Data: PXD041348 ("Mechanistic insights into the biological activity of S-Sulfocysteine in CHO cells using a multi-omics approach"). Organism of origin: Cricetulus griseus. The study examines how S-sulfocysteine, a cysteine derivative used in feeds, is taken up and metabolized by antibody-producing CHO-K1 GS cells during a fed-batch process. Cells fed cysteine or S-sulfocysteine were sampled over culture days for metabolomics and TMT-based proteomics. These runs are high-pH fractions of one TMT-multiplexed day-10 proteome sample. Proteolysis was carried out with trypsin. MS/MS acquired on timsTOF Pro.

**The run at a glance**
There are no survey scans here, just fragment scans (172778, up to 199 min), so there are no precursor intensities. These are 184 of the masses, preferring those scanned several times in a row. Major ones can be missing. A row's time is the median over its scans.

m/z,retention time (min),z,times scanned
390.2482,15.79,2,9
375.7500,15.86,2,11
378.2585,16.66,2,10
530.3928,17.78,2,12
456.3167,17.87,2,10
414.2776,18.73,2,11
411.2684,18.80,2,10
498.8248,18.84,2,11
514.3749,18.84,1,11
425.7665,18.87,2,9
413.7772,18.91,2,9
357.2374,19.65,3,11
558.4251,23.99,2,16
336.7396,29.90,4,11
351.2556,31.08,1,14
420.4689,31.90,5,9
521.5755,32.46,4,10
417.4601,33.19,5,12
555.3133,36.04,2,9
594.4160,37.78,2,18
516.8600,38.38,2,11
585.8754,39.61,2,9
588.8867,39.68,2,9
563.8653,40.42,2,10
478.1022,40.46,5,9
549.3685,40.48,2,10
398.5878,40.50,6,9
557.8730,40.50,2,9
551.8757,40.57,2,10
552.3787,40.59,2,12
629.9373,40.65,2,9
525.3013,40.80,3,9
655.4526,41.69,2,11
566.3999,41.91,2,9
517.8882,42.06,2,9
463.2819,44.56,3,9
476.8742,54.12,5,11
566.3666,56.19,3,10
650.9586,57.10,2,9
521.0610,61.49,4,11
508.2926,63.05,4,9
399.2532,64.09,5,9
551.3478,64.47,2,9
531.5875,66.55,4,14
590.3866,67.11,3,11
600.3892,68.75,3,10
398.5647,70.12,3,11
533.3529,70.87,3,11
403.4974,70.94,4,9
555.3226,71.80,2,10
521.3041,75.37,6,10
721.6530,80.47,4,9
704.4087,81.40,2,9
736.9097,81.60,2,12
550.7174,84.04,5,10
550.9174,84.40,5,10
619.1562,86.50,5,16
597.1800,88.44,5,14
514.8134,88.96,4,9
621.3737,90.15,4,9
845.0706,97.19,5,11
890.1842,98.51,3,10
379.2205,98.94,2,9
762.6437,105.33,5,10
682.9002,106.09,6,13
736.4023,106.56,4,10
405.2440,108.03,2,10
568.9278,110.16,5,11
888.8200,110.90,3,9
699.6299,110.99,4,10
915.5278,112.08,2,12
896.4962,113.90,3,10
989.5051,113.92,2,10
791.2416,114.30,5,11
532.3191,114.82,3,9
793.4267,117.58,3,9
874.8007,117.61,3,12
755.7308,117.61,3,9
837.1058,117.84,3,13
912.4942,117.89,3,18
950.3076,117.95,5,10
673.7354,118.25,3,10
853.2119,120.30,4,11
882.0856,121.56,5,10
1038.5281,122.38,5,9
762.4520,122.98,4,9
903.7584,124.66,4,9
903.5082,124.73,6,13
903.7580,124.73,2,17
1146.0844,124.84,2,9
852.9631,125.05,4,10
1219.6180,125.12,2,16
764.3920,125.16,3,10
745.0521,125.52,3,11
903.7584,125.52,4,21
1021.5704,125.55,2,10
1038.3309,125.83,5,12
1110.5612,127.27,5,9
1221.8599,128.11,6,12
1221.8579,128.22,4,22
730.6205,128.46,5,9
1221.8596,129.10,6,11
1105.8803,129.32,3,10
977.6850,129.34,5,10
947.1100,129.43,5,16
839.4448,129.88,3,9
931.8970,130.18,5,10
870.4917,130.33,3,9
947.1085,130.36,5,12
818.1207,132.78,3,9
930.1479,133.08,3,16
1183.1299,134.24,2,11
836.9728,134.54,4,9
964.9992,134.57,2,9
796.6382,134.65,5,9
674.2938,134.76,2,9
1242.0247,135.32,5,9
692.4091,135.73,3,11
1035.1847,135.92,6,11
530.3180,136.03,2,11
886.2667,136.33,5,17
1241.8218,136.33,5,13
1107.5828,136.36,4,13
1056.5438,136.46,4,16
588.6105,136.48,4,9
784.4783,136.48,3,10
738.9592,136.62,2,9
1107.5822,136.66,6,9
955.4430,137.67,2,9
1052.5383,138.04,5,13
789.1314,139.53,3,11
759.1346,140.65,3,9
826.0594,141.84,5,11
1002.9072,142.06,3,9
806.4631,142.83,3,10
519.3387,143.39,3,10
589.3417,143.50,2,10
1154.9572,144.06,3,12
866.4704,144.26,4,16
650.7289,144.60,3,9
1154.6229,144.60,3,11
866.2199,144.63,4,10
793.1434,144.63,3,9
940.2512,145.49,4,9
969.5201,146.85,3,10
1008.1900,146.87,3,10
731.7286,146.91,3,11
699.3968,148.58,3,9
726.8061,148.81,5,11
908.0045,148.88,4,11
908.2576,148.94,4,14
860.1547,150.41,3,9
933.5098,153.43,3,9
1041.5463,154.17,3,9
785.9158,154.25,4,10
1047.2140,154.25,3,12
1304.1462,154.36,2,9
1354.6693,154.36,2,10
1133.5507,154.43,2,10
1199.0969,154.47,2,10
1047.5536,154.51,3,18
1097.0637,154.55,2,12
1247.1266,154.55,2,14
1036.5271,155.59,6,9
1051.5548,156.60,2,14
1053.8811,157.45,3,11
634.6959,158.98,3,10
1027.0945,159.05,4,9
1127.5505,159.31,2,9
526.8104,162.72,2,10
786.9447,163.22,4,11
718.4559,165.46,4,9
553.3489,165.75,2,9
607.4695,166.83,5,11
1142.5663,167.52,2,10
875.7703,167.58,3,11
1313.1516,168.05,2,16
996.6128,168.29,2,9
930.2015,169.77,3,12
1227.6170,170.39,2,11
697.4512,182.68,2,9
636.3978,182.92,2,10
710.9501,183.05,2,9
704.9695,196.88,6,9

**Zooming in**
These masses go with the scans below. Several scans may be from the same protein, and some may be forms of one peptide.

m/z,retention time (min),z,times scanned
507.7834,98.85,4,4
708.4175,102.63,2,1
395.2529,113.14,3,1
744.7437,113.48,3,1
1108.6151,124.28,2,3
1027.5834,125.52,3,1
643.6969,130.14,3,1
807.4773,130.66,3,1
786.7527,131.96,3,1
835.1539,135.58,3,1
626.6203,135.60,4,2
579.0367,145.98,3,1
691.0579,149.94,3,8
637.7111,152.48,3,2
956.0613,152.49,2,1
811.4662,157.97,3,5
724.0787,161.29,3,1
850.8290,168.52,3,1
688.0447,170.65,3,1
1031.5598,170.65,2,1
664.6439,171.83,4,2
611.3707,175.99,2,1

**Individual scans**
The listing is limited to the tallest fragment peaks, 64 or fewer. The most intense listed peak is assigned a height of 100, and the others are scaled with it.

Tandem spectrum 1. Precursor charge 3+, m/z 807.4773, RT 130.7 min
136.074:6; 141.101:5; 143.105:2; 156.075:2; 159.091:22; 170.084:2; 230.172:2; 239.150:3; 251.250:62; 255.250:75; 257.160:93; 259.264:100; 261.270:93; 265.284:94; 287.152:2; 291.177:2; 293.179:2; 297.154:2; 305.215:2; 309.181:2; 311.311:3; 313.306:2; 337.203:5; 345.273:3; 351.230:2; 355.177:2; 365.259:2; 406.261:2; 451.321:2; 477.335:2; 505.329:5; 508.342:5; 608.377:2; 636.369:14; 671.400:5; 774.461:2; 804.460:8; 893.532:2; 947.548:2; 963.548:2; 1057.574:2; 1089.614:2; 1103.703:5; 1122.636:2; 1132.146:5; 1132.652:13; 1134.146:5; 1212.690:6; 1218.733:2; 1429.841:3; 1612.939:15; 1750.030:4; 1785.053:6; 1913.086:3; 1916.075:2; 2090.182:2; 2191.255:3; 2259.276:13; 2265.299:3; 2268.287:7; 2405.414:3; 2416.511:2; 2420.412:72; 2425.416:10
Interpreted peaks: y(1) +K[+304.2071] = 451.321, y(2) +G = 508.342, y(3) +Y = 671.400, y(4) +K[+304.2071] = 1103.703, y(5) +D = 1218.733, y(10) = 1785.053, y(11) +M = 1916.075, b(1) +[+304.2071]-T = 406.261, b(2) +V = 505.329, b(3) +M = 636.369, b(5) +PA = 804.460, b(7) +WV = 1089.614, b(10) +IDK[+304.2071] = 1750.030, b(11) +Y = 1913.086, a(2) = 477.335, a(3) = 608.377, prec = 2420.412, immonium Y = 136.074, immonium W = 159.091, whole tag = 305.215
Candidate sequences:
1. [+304.2071]-TVMPAWVIDK[+304.2071]YGK[+304.2071] (prob. 0.90)

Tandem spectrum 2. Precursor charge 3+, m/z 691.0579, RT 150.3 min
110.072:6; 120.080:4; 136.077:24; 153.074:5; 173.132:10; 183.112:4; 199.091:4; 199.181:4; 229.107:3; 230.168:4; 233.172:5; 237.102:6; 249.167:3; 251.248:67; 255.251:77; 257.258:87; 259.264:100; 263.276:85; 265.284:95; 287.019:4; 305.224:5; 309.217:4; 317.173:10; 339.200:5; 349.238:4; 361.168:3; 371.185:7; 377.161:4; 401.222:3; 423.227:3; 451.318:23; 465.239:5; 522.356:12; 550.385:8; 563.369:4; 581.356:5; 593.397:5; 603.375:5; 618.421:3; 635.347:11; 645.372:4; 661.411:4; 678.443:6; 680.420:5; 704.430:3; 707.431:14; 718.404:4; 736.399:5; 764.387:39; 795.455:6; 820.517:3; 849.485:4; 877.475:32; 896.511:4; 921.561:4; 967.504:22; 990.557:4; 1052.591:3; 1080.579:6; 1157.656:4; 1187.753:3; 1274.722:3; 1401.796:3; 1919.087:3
Interpreted peaks: y(1) +K[+304.2071] = 451.318, y(2) +A = 522.356, y(3) +A = 593.397, y(4) +N = 707.431, y(5) +L = 820.517, y(6) +T = 921.561, b(1) +[+304.2071]-C[+57.0215] = 465.239, b(3) +LG = 635.347, b(4) +E = 764.387, b(5) +L = 877.475, b(6) +I = 990.557, y(9)-H2O^2 = 645.372, y(12)-NH3^2 = 795.455, a(4) = 736.399
Candidate sequences:
1. [+304.2071]-C[+57.0215]LGELIC[+57.0215]TLNAAK[+304.2071] (prob. 0.99)

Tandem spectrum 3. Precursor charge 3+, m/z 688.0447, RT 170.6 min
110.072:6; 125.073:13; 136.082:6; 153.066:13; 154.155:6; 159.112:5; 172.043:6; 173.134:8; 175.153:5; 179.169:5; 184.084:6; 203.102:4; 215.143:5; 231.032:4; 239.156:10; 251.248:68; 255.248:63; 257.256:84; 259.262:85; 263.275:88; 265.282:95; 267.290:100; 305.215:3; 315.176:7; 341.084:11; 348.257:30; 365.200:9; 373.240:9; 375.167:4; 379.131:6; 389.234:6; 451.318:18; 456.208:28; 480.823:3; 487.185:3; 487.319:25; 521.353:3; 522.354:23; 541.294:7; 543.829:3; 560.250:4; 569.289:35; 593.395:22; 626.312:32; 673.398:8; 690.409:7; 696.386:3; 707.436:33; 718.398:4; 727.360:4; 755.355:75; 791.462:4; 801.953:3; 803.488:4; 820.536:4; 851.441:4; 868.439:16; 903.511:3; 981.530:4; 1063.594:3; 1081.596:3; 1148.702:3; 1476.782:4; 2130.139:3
Compared with scan 2, this peptide measures about 9.04 Da lighter. Recurring here: scan 2's y(1), y(2), y(3) and y(4). Shifted by that mass: scan 2's b(1) to 456.208, b(3) to 626.312, b(4) to 755.355, b(5) to 868.439, b(6) to 981.530.
Interpreted peaks: y(1) +K[+304.2071] = 451.318, y(2) +A = 522.354, y(3) +A = 593.395, y(4) +N = 707.436, y(7) +C[+57.0215]TL = 1081.596, y(7)^2 = 541.294, b(1) +[+304.2071]-C[+47.9847] = 456.208, b(2) +L = 569.289, b(3) +G = 626.312, b(4) +E = 755.355, b(5) +L = 868.439, b(6) +I = 981.530, y(4)-NH3 = 690.409, y(5)-NH3 = 803.488, y(7)-H2O = 1063.594, y(11)-NH3 = 1476.782, a(4) = 727.360, internal IC[+57.0215]T = 375.167, whole tag = 305.215
Candidate sequences:
1. [+304.2071]-C[+47.9847]LGELIC[+57.0215]TLNAAK[+304.2071] (prob. 0.90)

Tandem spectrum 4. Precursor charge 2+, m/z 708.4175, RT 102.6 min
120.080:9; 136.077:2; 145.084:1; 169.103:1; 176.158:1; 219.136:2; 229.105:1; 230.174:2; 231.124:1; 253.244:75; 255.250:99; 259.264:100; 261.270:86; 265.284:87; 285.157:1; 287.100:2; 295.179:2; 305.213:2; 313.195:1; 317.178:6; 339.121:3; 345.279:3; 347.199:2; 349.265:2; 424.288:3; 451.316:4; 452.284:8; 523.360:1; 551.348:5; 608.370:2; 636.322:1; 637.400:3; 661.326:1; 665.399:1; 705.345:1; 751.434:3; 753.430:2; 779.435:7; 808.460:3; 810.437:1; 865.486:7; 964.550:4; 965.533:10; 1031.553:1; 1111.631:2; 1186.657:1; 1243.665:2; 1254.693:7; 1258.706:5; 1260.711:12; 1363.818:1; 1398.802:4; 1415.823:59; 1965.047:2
Interpreted peaks: y(1) +K[+304.2071] = 451.316, y(2) +W = 637.400, y(3) +N = 751.434, y(4) +G = 808.460, y(5) +G = 865.486, y(6) +V = 964.550, b(1) +[+304.2071]-F = 452.284, b(2) +V = 551.348, b(3) +G = 608.370, b(4) +G = 665.399, b(5) +N = 779.435, b(6) +W = 965.533, a(1) = 424.288, a(2) = 523.360, prec = 1415.823, immonium F = 120.080, whole tag = 305.213
Candidate sequences:
1. [+304.2071]-FVGGNWK[+304.2071] (prob. 0.80)

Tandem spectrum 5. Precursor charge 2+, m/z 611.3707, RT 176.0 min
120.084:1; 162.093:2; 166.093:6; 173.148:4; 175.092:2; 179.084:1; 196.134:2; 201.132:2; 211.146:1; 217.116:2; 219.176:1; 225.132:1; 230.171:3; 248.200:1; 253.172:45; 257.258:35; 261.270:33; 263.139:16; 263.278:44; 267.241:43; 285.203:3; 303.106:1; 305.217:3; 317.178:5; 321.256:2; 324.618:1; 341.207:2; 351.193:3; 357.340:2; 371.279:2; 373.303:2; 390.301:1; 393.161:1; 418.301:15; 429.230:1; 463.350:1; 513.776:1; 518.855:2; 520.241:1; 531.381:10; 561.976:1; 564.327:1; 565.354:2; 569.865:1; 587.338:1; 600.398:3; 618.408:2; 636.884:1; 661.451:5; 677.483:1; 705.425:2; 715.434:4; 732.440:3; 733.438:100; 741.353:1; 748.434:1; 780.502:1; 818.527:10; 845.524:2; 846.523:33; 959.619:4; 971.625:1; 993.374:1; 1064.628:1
Interpreted peaks: no assignments
Candidate sequences: unassigned

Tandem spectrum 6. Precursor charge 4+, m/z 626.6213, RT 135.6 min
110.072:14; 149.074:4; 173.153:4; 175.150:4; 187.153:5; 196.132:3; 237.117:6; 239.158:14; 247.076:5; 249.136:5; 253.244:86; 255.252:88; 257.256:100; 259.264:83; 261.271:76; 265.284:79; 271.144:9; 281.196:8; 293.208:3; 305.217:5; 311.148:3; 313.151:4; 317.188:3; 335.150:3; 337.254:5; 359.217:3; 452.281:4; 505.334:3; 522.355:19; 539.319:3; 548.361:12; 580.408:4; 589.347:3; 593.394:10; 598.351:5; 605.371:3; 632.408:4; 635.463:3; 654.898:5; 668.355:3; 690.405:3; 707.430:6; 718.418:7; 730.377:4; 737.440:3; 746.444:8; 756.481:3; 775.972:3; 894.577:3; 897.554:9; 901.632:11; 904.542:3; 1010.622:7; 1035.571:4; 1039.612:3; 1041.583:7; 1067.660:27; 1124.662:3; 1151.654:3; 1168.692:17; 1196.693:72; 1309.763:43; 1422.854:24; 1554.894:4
Relative to scan 2, this peptide measures about 432.30 Da heavier. The peaks in common include scan 2's y(2), y(3) and y(4). Shifted by that mass: that scan's b(1) to 897.554 (b(2) here), b(3) to 1067.660 (b(4) here), b(4) to 1196.693 (b(5) here), b(5) to 1309.763 (b(6) here), b(6) to 1422.854 (b(7) here).
Interpreted peaks: y(2) +AK[+304.2071] = 522.355, y(3) +A = 593.394, y(4) +N = 707.430, b(2) +[+304.2071]-K[+304.2071]C[+57.0215] = 897.554, b(3) +L = 1010.622, b(4) +G = 1067.660, b(5) +E = 1196.693, b(6) +L = 1309.763, b(7) +I = 1422.854, y(2)-NH3 = 505.334, y(4)-NH3 = 690.405, y(6)-NH3 = 904.542, y(6)-H2O^2 = 452.281, a(5) = 1168.692
Candidate sequences:
1. [+304.2071]-K[+304.2071]C[+57.0215]LGELIC[+57.0215]TLNAAK[+304.2071] (prob. 0.99)

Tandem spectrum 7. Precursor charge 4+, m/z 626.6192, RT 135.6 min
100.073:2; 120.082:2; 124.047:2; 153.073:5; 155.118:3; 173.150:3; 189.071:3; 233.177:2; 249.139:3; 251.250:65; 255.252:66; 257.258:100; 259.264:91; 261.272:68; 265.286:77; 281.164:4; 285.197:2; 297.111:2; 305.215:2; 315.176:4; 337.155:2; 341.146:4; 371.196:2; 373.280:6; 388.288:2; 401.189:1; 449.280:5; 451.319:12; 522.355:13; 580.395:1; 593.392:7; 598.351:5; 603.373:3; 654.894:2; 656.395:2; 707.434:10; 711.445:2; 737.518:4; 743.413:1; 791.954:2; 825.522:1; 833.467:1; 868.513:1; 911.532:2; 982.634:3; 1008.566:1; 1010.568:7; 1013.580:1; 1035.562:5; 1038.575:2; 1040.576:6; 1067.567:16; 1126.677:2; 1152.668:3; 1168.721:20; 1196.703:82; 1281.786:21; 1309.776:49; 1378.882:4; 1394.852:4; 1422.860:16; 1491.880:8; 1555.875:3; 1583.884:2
The same precursor as scan 6 and at about the same time. Shared peaks include that scan's b(5), b(6), b(7), y(2), y(3) and y(4).
Interpreted peaks: y(1) +K[+304.2071] = 451.319, y(2) +A = 522.355, y(3) +A = 593.392, y(4) +N = 707.434, b(1) +[+304.2071]-K[+304.2071] = 737.518, b(2)^2 +C[+57.0215] = 449.280, b(5) +LGE = 1196.703, b(6) +L = 1309.776, b(7) +I = 1422.860, b(8)^2 +C[+57.0215] = 791.954, b(9)-H2O^2 = 833.467, a(3) = 982.634, a(6) = 1281.786, whole tag = 305.215
Candidate sequences:
1. [+304.2071]-K[+304.2071]C[+57.0215]LGELIC[+57.0215]TLNAAK[+304.2071] (prob. 0.99)

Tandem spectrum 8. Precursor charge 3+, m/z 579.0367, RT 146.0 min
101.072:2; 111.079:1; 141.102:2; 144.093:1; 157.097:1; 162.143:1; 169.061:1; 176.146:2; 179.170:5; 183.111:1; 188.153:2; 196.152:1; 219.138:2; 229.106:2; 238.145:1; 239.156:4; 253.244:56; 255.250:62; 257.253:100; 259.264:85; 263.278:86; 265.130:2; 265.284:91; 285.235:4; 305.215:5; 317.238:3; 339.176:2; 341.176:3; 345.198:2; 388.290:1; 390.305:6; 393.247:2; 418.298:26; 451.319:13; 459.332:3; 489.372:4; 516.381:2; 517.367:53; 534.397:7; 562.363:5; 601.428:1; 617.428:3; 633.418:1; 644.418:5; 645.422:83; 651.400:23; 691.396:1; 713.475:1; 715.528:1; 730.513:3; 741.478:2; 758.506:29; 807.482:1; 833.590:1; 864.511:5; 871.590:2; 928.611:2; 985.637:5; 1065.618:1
Interpreted peaks: y(1) +K[+304.2071] = 451.319, y(3) +AE = 651.400, y(5) +GV = 807.482, y(6) +G = 864.511, b(1) +[+304.2071]-L = 418.298, b(2) +V = 517.367, b(3) +Q = 645.422, b(4) +L = 758.506, b(5) +L = 871.590, b(6) +G = 928.611, b(7) +G = 985.637, b(4)-NH3 = 741.478, a(1) = 390.305, a(2) = 489.372, a(3) = 617.428, a(4) = 730.513, immonium Q = 101.072, whole tag = 305.215
Candidate sequences:
1. [+304.2071]-LVQLLGGVAEK[+304.2071] (prob. 0.99)

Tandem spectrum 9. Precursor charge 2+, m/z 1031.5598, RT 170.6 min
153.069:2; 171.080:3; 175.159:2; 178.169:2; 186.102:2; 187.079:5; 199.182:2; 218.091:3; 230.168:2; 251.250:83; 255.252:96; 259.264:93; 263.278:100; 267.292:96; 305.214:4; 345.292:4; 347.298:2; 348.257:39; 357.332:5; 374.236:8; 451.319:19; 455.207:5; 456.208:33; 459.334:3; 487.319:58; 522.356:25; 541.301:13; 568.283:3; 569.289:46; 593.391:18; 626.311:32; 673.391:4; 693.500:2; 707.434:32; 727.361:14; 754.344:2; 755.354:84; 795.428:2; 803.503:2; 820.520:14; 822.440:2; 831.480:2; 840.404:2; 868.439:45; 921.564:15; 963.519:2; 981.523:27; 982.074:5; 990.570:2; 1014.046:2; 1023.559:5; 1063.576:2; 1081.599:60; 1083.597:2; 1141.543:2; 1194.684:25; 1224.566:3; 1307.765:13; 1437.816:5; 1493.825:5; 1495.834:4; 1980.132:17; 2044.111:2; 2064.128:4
The same neutral mass as scan 3, in a different charge state and at about the same time. The peaks in common include that scan's b(5), b(6), y(1), y(2), y(3), y(4), y(7) and y(7)^2.
Interpreted peaks: y(1) +K[+304.2071] = 451.319, y(2) +A = 522.356, y(3) +A = 593.391, y(4) +N = 707.434, y(5) +L = 820.520, y(6) +T = 921.564, y(7) +C[+57.0215] = 1081.599, y(7)^2 = 541.301, y(8) +I = 1194.684, y(9) +L = 1307.765, y(11) +GE = 1493.825, b(1) +[+304.2071]-C[+47.9847] = 456.208, b(2) +L = 569.289, b(3) +G = 626.311, b(4) +E = 755.354, b(5) +L = 868.439, b(6) +I = 981.523, b(7) +C[+57.0215] = 1141.543, y(7)-H2O = 1063.576, b(6)-H2O = 963.519, a(4) = 727.361, whole tag = 305.214
Candidate sequences:
1. [+304.2071]-C[+47.9847]LGELIC[+57.0215]TLNAAK[+304.2071] (prob. 0.90)

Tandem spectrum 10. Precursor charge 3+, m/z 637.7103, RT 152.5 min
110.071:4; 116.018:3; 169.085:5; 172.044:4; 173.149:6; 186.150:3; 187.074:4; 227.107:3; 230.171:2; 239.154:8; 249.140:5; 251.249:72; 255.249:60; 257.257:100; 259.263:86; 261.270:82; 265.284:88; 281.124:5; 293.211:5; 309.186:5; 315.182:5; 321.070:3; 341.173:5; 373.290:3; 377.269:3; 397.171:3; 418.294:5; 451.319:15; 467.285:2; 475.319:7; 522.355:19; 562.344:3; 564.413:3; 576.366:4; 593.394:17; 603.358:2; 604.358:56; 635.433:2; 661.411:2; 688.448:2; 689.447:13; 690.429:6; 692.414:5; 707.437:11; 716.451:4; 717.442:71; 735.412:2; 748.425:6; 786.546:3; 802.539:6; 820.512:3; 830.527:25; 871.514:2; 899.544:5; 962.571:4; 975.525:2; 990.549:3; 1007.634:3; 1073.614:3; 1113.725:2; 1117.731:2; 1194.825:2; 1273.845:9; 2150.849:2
Compared with scan 2, the neutral mass is about 160.04 Da lighter. Shared peaks include scan 2's y(1), y(2), y(3), y(4) and y(5). Moved by the same mass: scan 2's b(4) to 604.358 (b(3) here), b(5) to 717.442 (b(4) here), b(6) to 830.527 (b(5) here).
Interpreted peaks: y(1) +K[+304.2071] = 451.319, y(2) +A = 522.355, y(3) +A = 593.394, y(4) +N = 707.437, y(5) +L = 820.512, b(1) +[+304.2071]-L = 418.294, b(2) +G = 475.319, b(3) +E = 604.358, b(4) +L = 717.442, b(5) +I = 830.527, b(6) +C[+57.0215] = 990.549, b(7)-H2O = 1073.614, a(3) = 576.366, a(4) = 689.447
Candidate sequences:
1. [+304.2071]-LGELIC[+57.0215]TLNAAK[+304.2071] (prob. 0.99)

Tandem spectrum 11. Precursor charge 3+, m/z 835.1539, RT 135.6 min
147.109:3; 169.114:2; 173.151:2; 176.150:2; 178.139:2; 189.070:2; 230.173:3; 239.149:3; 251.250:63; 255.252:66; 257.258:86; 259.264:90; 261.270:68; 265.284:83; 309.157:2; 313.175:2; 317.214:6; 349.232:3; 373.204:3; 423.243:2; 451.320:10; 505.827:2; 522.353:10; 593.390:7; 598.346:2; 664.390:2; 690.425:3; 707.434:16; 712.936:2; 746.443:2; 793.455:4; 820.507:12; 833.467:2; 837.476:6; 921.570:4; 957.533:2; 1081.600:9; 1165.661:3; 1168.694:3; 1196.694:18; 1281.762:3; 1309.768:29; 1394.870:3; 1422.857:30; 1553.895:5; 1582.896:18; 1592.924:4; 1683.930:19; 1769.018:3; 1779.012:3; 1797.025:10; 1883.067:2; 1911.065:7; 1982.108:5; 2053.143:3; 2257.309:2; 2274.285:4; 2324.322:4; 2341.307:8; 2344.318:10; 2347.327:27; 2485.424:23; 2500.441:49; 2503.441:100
The same neutral mass as scan 7, in a different charge state and at about the same time. Shared peaks include scan 7's b(5), b(6), b(7), y(1), y(2), y(3) and y(4).
Interpreted peaks: y(1) +K[+304.2071] = 451.320, y(2) +A = 522.353, y(3) +A = 593.390, y(4) +N = 707.434, y(6) +TL = 921.570, y(7) +C[+57.0215] = 1081.600, b(3)^2 +[+304.2071]-K[+304.2071]C[+57.0215]L = 505.827, b(5) +GE = 1196.694, b(6) +L = 1309.768, b(7) +I = 1422.857, b(8) +C[+57.0215] = 1582.896, b(9) +T = 1683.930, b(10) +L = 1797.025, b(11) +N = 1911.065, b(12) +A = 1982.108, b(13) +A = 2053.143, b(9)-H2O^2 = 833.467, b(10)-H2O = 1779.012, a(5) = 1168.694, a(7) = 1394.870, a(10) = 1769.018, a(11) = 1883.067, prec = 2503.441
Candidate sequences:
1. [+304.2071]-K[+304.2071]C[+57.0215]LGELIC[+57.0215]TLNAAK[+304.2071] (prob. 0.99)

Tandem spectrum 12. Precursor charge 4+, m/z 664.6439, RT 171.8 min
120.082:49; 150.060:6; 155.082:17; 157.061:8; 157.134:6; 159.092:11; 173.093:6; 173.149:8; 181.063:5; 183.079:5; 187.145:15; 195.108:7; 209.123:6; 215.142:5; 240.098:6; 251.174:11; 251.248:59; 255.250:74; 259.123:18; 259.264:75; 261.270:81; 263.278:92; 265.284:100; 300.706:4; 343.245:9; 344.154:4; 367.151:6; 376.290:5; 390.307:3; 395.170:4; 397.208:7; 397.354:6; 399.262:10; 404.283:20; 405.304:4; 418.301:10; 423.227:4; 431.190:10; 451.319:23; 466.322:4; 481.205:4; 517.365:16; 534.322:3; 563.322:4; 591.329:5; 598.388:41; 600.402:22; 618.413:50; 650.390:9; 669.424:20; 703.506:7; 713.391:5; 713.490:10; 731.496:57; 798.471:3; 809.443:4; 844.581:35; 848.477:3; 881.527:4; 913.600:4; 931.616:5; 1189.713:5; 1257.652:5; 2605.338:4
Interpreted peaks: y(1) +K[+304.2071] = 451.319, y(2) +F = 598.388, y(3) +A = 669.424, y(4) +E = 798.471, b(1) +[+304.2071]-L = 418.301, b(2) +V = 517.365, b(3) +T = 618.413, b(4) +L = 731.496, b(5) +I = 844.581, b(6) +S = 931.616, b(3)-H2O = 600.402, b(4)-H2O = 713.490, b(6)-H2O = 913.600, a(1) = 390.307, a(4) = 703.506, internal SQQ = 344.154, internal ATLL = 399.262, immonium F = 120.082
Candidate sequences:
1. [+304.2071]-LVTLISQQATLLASNEAFK[+304.2071] (prob. 0.99)

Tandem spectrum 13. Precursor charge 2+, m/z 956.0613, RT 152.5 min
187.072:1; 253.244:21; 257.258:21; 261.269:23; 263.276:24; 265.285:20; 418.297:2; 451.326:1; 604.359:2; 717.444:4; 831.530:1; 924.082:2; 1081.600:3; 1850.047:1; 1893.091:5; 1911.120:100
Same neutral mass as scan 10, at another charge and at about the same time. Recurring here: that scan's b(1), b(3), b(4) and y(1).
Interpreted peaks: y(1) +K[+304.2071] = 451.326, y(7) = 1081.600, b(1) +[+304.2071]-L = 418.297, b(3) +GE = 604.359, b(4) +L = 717.444, prec = 1911.120
Candidate sequences:
1. [+304.2071]-LGELIC[+57.0215]TLNAAK[+304.2071] (prob. 0.90)

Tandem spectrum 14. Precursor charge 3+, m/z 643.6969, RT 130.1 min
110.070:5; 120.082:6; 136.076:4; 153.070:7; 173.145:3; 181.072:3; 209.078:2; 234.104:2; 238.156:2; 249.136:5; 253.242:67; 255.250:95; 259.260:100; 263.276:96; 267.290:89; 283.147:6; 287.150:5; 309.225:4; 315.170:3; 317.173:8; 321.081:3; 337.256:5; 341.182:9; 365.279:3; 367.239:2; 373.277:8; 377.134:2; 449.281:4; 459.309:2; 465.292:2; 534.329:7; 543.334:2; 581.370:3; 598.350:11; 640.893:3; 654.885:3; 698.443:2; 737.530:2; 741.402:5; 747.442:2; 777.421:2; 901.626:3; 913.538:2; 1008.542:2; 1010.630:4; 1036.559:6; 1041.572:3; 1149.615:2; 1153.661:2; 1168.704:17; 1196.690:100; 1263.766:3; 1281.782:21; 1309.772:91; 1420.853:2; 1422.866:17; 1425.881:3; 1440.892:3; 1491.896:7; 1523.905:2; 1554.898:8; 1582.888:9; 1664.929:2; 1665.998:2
Relative to scan 11, this peptide measures about 574.37 Da lighter. Recurring here: scan 11's b(5), b(6), b(7) and b(8).
Interpreted peaks: b(1) +[+304.2071]-K[+304.2071] = 737.530, b(2)^2 +C[+57.0215] = 449.281, b(3) +L = 1010.630, b(4)^2 +G = 534.329, b(5) +E = 1196.690, b(6) +L = 1309.772, b(7) +I = 1422.866, b(8) +C[+57.0215] = 1582.888, a(5) = 1168.704, a(6) = 1281.782, a(8) = 1554.898
Candidate sequences:
1. [+304.2071]-K[+304.2071]C[+57.0215]LGELIC[+57.0215]TLN (prob. 0.98)

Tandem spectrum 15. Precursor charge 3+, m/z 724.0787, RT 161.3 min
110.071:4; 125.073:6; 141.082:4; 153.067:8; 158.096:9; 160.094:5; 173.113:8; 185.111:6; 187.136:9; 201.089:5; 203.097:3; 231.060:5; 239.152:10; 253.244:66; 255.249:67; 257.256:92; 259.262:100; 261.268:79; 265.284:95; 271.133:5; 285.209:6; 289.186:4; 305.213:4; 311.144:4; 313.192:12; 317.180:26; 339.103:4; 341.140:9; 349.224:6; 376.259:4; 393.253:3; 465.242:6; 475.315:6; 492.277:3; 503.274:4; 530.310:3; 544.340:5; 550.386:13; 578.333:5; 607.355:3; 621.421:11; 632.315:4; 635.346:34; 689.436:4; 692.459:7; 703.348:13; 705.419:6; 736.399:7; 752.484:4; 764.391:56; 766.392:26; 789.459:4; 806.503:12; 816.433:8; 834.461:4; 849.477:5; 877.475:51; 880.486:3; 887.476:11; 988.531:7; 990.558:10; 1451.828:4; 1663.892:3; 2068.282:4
Compared with scan 2, this peptide measures about 99.06 Da heavier. Recurring here: scan 2's b(1), b(3), b(4), b(5) and b(6). Shifted by that mass: scan 2's y(1) to 550.386 (y(2) here), y(2) to 621.421 (y(3) here), y(3) to 692.459 (y(4) here), y(4) to 806.503 (y(5) here).
Interpreted peaks: y(2) +K[+304.2071]V = 550.386, y(3) +A = 621.421, y(4) +A = 692.459, y(5) +N = 806.503, b(1) +[+304.2071]-C[+57.0215] = 465.242, b(2) +L = 578.333, b(3) +G = 635.346, b(4) +E = 764.391, b(5) +L = 877.475, b(6) +I = 990.558, a(3) = 607.355, a(4) = 736.399, a(5) = 849.477, whole tag = 305.213
Candidate sequences:
1. [+304.2071]-C[+57.0215]LGELIC[+57.0215]TLNAAK[+304.2071]V (prob. 0.99)

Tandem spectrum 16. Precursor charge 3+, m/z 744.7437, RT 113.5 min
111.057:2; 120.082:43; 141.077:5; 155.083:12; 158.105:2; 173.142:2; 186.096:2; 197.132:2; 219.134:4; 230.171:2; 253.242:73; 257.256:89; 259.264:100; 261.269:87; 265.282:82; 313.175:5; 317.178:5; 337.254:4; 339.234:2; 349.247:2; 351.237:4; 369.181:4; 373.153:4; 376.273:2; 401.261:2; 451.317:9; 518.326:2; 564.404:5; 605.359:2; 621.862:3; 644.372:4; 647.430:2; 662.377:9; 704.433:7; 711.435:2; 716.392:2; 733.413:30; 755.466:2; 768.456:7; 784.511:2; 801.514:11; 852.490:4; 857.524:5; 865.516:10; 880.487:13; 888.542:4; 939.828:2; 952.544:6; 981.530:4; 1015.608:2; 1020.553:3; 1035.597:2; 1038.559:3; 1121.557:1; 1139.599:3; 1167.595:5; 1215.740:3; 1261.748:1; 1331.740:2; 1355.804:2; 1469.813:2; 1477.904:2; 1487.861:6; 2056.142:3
Interpreted peaks: y(1) +K[+304.2071] = 451.317, y(2) +I = 564.404, y(3) +M[+15.9949] = 711.435, y(4) +G = 768.456, y(5) +P = 865.516, y(6) +S = 952.544, b(2) +[+304.2071]-VN = 518.326, b(3) +S = 605.359, b(4) +G = 662.377, b(5) +A = 733.413, b(6) +F = 880.487, b(7) +T = 981.530, b(8) +G = 1038.559, b(9) +E = 1167.595, y(5)-CH4SO = 801.514, y(6)-CH4SO = 888.542, b(4)-H2O = 644.372, b(5)-NH3 = 716.392, b(8)-H2O = 1020.553, a(6) = 852.490, a(9) = 1139.599, immonium F = 120.082
Candidate sequences:
1. [+304.2071]-VNSGAFTGEISPGM[+15.9949]IK[+304.2071] (prob. 0.99)

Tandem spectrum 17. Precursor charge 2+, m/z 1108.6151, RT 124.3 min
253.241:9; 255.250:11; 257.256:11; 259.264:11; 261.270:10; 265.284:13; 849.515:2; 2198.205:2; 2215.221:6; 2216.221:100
Interpreted peaks: y(5) = 849.515, prec = 2216.221
Candidate sequences:
1. [+304.2071]-VNSGAFTGEISPGMIK[+304.2071] (prob. 0.60)

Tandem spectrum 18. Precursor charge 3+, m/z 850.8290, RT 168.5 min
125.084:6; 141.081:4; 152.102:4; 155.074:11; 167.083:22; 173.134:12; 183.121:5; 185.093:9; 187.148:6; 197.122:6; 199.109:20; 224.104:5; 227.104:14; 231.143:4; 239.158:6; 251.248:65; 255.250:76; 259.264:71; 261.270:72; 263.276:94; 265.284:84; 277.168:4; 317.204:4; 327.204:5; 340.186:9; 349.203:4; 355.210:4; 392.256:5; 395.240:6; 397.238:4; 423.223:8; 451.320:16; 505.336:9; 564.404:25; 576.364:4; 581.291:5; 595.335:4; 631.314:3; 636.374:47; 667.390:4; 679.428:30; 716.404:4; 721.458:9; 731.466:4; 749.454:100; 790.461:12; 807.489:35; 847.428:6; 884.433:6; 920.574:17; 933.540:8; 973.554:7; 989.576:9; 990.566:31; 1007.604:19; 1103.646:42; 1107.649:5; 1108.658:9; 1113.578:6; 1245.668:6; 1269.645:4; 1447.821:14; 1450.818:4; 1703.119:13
Interpreted peaks: y(1) +K[+304.2071] = 451.320, y(2) +L = 564.404, y(3) +D = 679.428, y(4) +Q = 807.489, y(5) +I = 920.574, y(6) +S = 1007.604, y(7) +T = 1108.658, y(10) +PEL = 1447.821, b(2) +[+304.2071]-SL = 505.336, b(3) +M = 636.374, b(4) +I = 749.454, b(6) +PS = 933.540, b(7) +G = 990.566, b(8) +L = 1103.646, y(4)-NH3 = 790.461, y(4)-H2O^2 = 395.240, a(4) = 721.458, internal LPE = 340.186, internal PSGLPE = 581.291
Candidate sequences:
1. [+304.2071]-SLMIPSGLPELTSIQDLK[+304.2071] (prob. 0.99)

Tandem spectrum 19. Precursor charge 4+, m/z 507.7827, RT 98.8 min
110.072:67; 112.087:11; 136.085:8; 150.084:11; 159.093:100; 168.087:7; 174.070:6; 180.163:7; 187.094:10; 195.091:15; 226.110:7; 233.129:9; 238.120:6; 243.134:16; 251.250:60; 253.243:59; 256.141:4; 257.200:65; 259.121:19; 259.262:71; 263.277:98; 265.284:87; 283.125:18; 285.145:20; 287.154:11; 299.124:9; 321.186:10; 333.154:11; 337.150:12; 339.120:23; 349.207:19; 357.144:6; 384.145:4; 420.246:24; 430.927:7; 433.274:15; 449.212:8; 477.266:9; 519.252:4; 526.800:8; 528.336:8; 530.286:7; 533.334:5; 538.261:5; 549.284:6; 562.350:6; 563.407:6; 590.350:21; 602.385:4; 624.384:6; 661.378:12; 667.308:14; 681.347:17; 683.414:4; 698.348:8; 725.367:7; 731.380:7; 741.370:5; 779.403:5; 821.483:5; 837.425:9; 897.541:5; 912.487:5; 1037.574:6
Interpreted peaks: y(6) = 741.370, y(8)^2 +VL = 477.266, y(9)^2 +V = 526.800, b(1) +[+304.2071]-D = 420.246, b(2) +L = 533.334, b(3) +G = 590.350, b(4) +A = 661.378, y(7)-NH3 = 837.425, a(3) = 562.350, immonium H = 110.072, immonium R-NH3 = 112.087, immonium W = 159.093
Candidate sequences:
1. [+304.2071]-DLGAEWVVLGHSERR (prob. 0.90)

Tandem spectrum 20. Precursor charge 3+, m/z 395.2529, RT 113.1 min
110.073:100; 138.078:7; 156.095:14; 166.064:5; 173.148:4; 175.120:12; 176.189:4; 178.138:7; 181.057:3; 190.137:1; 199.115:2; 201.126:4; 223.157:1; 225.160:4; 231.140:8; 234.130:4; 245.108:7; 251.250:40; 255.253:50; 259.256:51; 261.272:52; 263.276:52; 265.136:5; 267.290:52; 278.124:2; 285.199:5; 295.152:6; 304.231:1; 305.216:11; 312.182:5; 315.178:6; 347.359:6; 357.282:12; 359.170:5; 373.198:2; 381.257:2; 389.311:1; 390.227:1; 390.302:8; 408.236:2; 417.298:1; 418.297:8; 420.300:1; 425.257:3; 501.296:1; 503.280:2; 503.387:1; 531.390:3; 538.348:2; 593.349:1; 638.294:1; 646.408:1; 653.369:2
Interpreted peaks: y(1) +R = 175.120, y(2) +H = 312.182, y(3) +L = 425.257, y(4) +I = 538.348, y(5) +D = 653.369, b(1) +[+304.2071]-L = 418.297, b(2) +L = 531.390, b(3) +D = 646.408, y(2)-NH3 = 295.152, y(3)-NH3 = 408.236, a(1) = 390.302, a(2) = 503.387, immonium H = 110.073, whole tag = 305.216
Candidate sequences:
1. [+304.2071]-LLDILHR (prob. 0.98)

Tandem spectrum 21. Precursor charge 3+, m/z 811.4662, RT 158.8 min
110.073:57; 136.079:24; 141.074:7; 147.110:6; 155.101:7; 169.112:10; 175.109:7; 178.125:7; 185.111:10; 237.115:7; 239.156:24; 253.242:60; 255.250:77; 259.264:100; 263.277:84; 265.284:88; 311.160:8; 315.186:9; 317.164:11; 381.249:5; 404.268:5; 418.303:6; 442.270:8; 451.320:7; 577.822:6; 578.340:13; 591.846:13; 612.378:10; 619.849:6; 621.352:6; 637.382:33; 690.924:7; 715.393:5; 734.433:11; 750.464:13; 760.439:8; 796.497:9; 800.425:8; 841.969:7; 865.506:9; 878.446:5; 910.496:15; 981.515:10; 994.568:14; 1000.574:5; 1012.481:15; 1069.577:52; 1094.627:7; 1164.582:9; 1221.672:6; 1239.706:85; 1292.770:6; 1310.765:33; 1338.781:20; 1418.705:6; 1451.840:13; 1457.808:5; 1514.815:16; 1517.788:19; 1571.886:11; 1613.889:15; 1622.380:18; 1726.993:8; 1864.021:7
Interpreted peaks: y(1) +K[+304.2071] = 451.320, y(3) +GE = 637.382, y(4) +I = 750.464, y(5) +C[+57.0215] = 910.496, y(7) +IA = 1094.627, b(3) +[+304.2071]-VAH = 612.378, b(5) +AL = 796.497, b(6)^2 +S = 442.270, b(8) +EG = 1069.577, b(9)^2 +L = 591.846, b(10) +G = 1239.706, b(11) +V = 1338.781, b(12) +I = 1451.840, b(14)^2 +AC[+57.0215] = 841.969, b(6)-H2O = 865.506, b(7)-H2O = 994.568, b(10)-H2O = 1221.672, immonium H = 110.073
Candidate sequences:
1. [+304.2071]-VAHALSEGLGVIAC[+57.0215]IGEK[+304.2071] (prob. 0.99)

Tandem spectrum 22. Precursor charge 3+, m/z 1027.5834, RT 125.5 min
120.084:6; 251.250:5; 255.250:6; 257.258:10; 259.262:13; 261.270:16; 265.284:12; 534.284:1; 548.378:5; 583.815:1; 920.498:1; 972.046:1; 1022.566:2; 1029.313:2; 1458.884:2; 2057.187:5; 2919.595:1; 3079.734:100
Interpreted peaks: y(2) +PK[+304.2071] = 548.378, y(7) = 1458.884, b(6) = 920.498
Candidate sequences:
1. [+304.2071]-QGTLSEFVVVSGNEVSYK[+304.2071]PK[+304.2071] (prob. 0.60)

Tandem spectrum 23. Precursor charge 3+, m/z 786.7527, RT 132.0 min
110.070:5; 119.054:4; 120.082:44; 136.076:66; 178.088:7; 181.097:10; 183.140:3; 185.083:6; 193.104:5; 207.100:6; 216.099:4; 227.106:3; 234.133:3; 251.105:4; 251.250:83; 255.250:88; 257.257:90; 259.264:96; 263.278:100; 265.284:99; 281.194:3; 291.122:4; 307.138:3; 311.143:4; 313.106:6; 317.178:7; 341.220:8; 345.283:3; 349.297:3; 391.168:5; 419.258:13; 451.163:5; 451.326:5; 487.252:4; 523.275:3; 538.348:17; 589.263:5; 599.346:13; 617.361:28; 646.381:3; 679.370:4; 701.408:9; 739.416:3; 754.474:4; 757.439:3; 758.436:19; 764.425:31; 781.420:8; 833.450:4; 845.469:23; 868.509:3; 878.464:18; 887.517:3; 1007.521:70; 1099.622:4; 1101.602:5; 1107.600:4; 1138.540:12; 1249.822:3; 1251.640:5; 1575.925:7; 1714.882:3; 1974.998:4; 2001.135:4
Interpreted peaks: y(1) +K[+304.2071] = 451.326, y(2) +S = 538.348, y(3) +Y = 701.408, y(4) +G = 758.436, y(5) +S = 845.469, y(7) +VY = 1107.600, b(1) +[+304.2071]-N = 419.258, b(3) +PT = 617.361, b(4) +F = 764.425, b(5) +N = 878.464, b(6) +E = 1007.521, b(7) +M = 1138.540, b(8) +L = 1251.640, b(3)-H2O = 599.346, internal PTFNE = 589.263, immonium F = 120.082, immonium Y = 136.076
Candidate sequences:
1. [+304.2071]-NPTFNEMLVYSGYSK[+304.2071] (prob. 0.99)

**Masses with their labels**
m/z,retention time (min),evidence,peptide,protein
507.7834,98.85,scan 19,[+304.2071]-DLGAEWVVLGHSERR,Triosephosphate isomerase (A0A8C2N272)
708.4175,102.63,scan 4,[+304.2071]-FVGGNWK[+304.2071] (uncertain),"Triosephosphate isomerase (A0A8C2N272), if the peptide is right"
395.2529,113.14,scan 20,[+304.2071]-LLDILHR,Pik3c2a
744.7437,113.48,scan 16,[+304.2071]-VNSGAFTGEISPGM[+15.9949]IK[+304.2071],Triosephosphate isomerase (A0A8C2N272)
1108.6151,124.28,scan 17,[+304.2071]-VNSGAFTGEISPGMIK[+304.2071] (uncertain),"Triosephosphate isomerase (A0A8C2N272), if the peptide is right"
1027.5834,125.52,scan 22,[+304.2071]-QGTLSEFVVVSGNEVSYK[+304.2071]PK[+304.2071] (uncertain),"Rtn4ip1, if the peptide is right"
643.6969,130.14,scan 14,[+304.2071]-K[+304.2071]C[+57.0215]LGELIC[+57.0215]TLN,Triosephosphate isomerase (A0A8C2N272)
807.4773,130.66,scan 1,[+304.2071]-TVMPAWVIDK[+304.2071]YGK[+304.2071],Rtn4ip1
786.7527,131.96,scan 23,[+304.2071]-NPTFNEMLVYSGYSK[+304.2071],Pik3c2a
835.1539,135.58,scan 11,[+304.2071]-K[+304.2071]C[+57.0215]LGELIC[+57.0215]TLNAAK[+304.2071],Triosephosphate isomerase (A0A8C2N272)
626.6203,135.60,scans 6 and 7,[+304.2071]-K[+304.2071]C[+57.0215]LGELIC[+57.0215]TLNAAK[+304.2071],Triosephosphate isomerase (A0A8C2N272)
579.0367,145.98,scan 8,[+304.2071]-LVQLLGGVAEK[+304.2071],Pik3c2a
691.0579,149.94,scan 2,[+304.2071]-C[+57.0215]LGELIC[+57.0215]TLNAAK[+304.2071],Triosephosphate isomerase (A0A8C2N272)
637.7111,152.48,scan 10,[+304.2071]-LGELIC[+57.0215]TLNAAK[+304.2071],Triosephosphate isomerase (A0A8C2N272)
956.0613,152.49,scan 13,[+304.2071]-LGELIC[+57.0215]TLNAAK[+304.2071],Triosephosphate isomerase (A0A8C2N272)
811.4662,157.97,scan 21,[+304.2071]-VAHALSEGLGVIAC[+57.0215]IGEK[+304.2071],Triosephosphate isomerase (A0A8C2N272)
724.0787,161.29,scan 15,[+304.2071]-C[+57.0215]LGELIC[+57.0215]TLNAAK[+304.2071]V,Triosephosphate isomerase (A0A8C2N272)
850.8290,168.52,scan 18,[+304.2071]-SLMIPSGLPELTSIQDLK[+304.2071],Pik3c2a
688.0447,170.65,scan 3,[+304.2071]-C[+47.9847]LGELIC[+57.0215]TLNAAK[+304.2071],Triosephosphate isomerase (A0A8C2N272)
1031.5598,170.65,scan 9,[+304.2071]-C[+47.9847]LGELIC[+57.0215]TLNAAK[+304.2071],Triosephosphate isomerase (A0A8C2N272)
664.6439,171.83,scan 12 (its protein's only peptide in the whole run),[+304.2071]-LVTLISQQATLLASNEAFK[+304.2071],B-cell receptor-associated protein (G3GTA2) (rests on one peptide)
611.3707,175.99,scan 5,no label,-

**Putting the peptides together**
- Scans 2, 3, 6, 7, 9, 10, 11, 13, 14, 15, 16, 19 and 21: 8 peptides of Triosephosphate isomerase (A0A8C2N272). These scans cover residues 57-71, 107-137 and 151-168 of its 286 residues. Scans 4 and 17 may belong here too.
- Scans 8, 18, 20 and 23: 4 peptides of Phosphatidylinositol 4-phosphate 3-kinase C2 domain-containing subunit alpha (Pik3c2a, A0A8C2LR00). These scans cover residues 875-881, 1052-1062, 1335-1352 and 1620-1634 of its 1686 residues.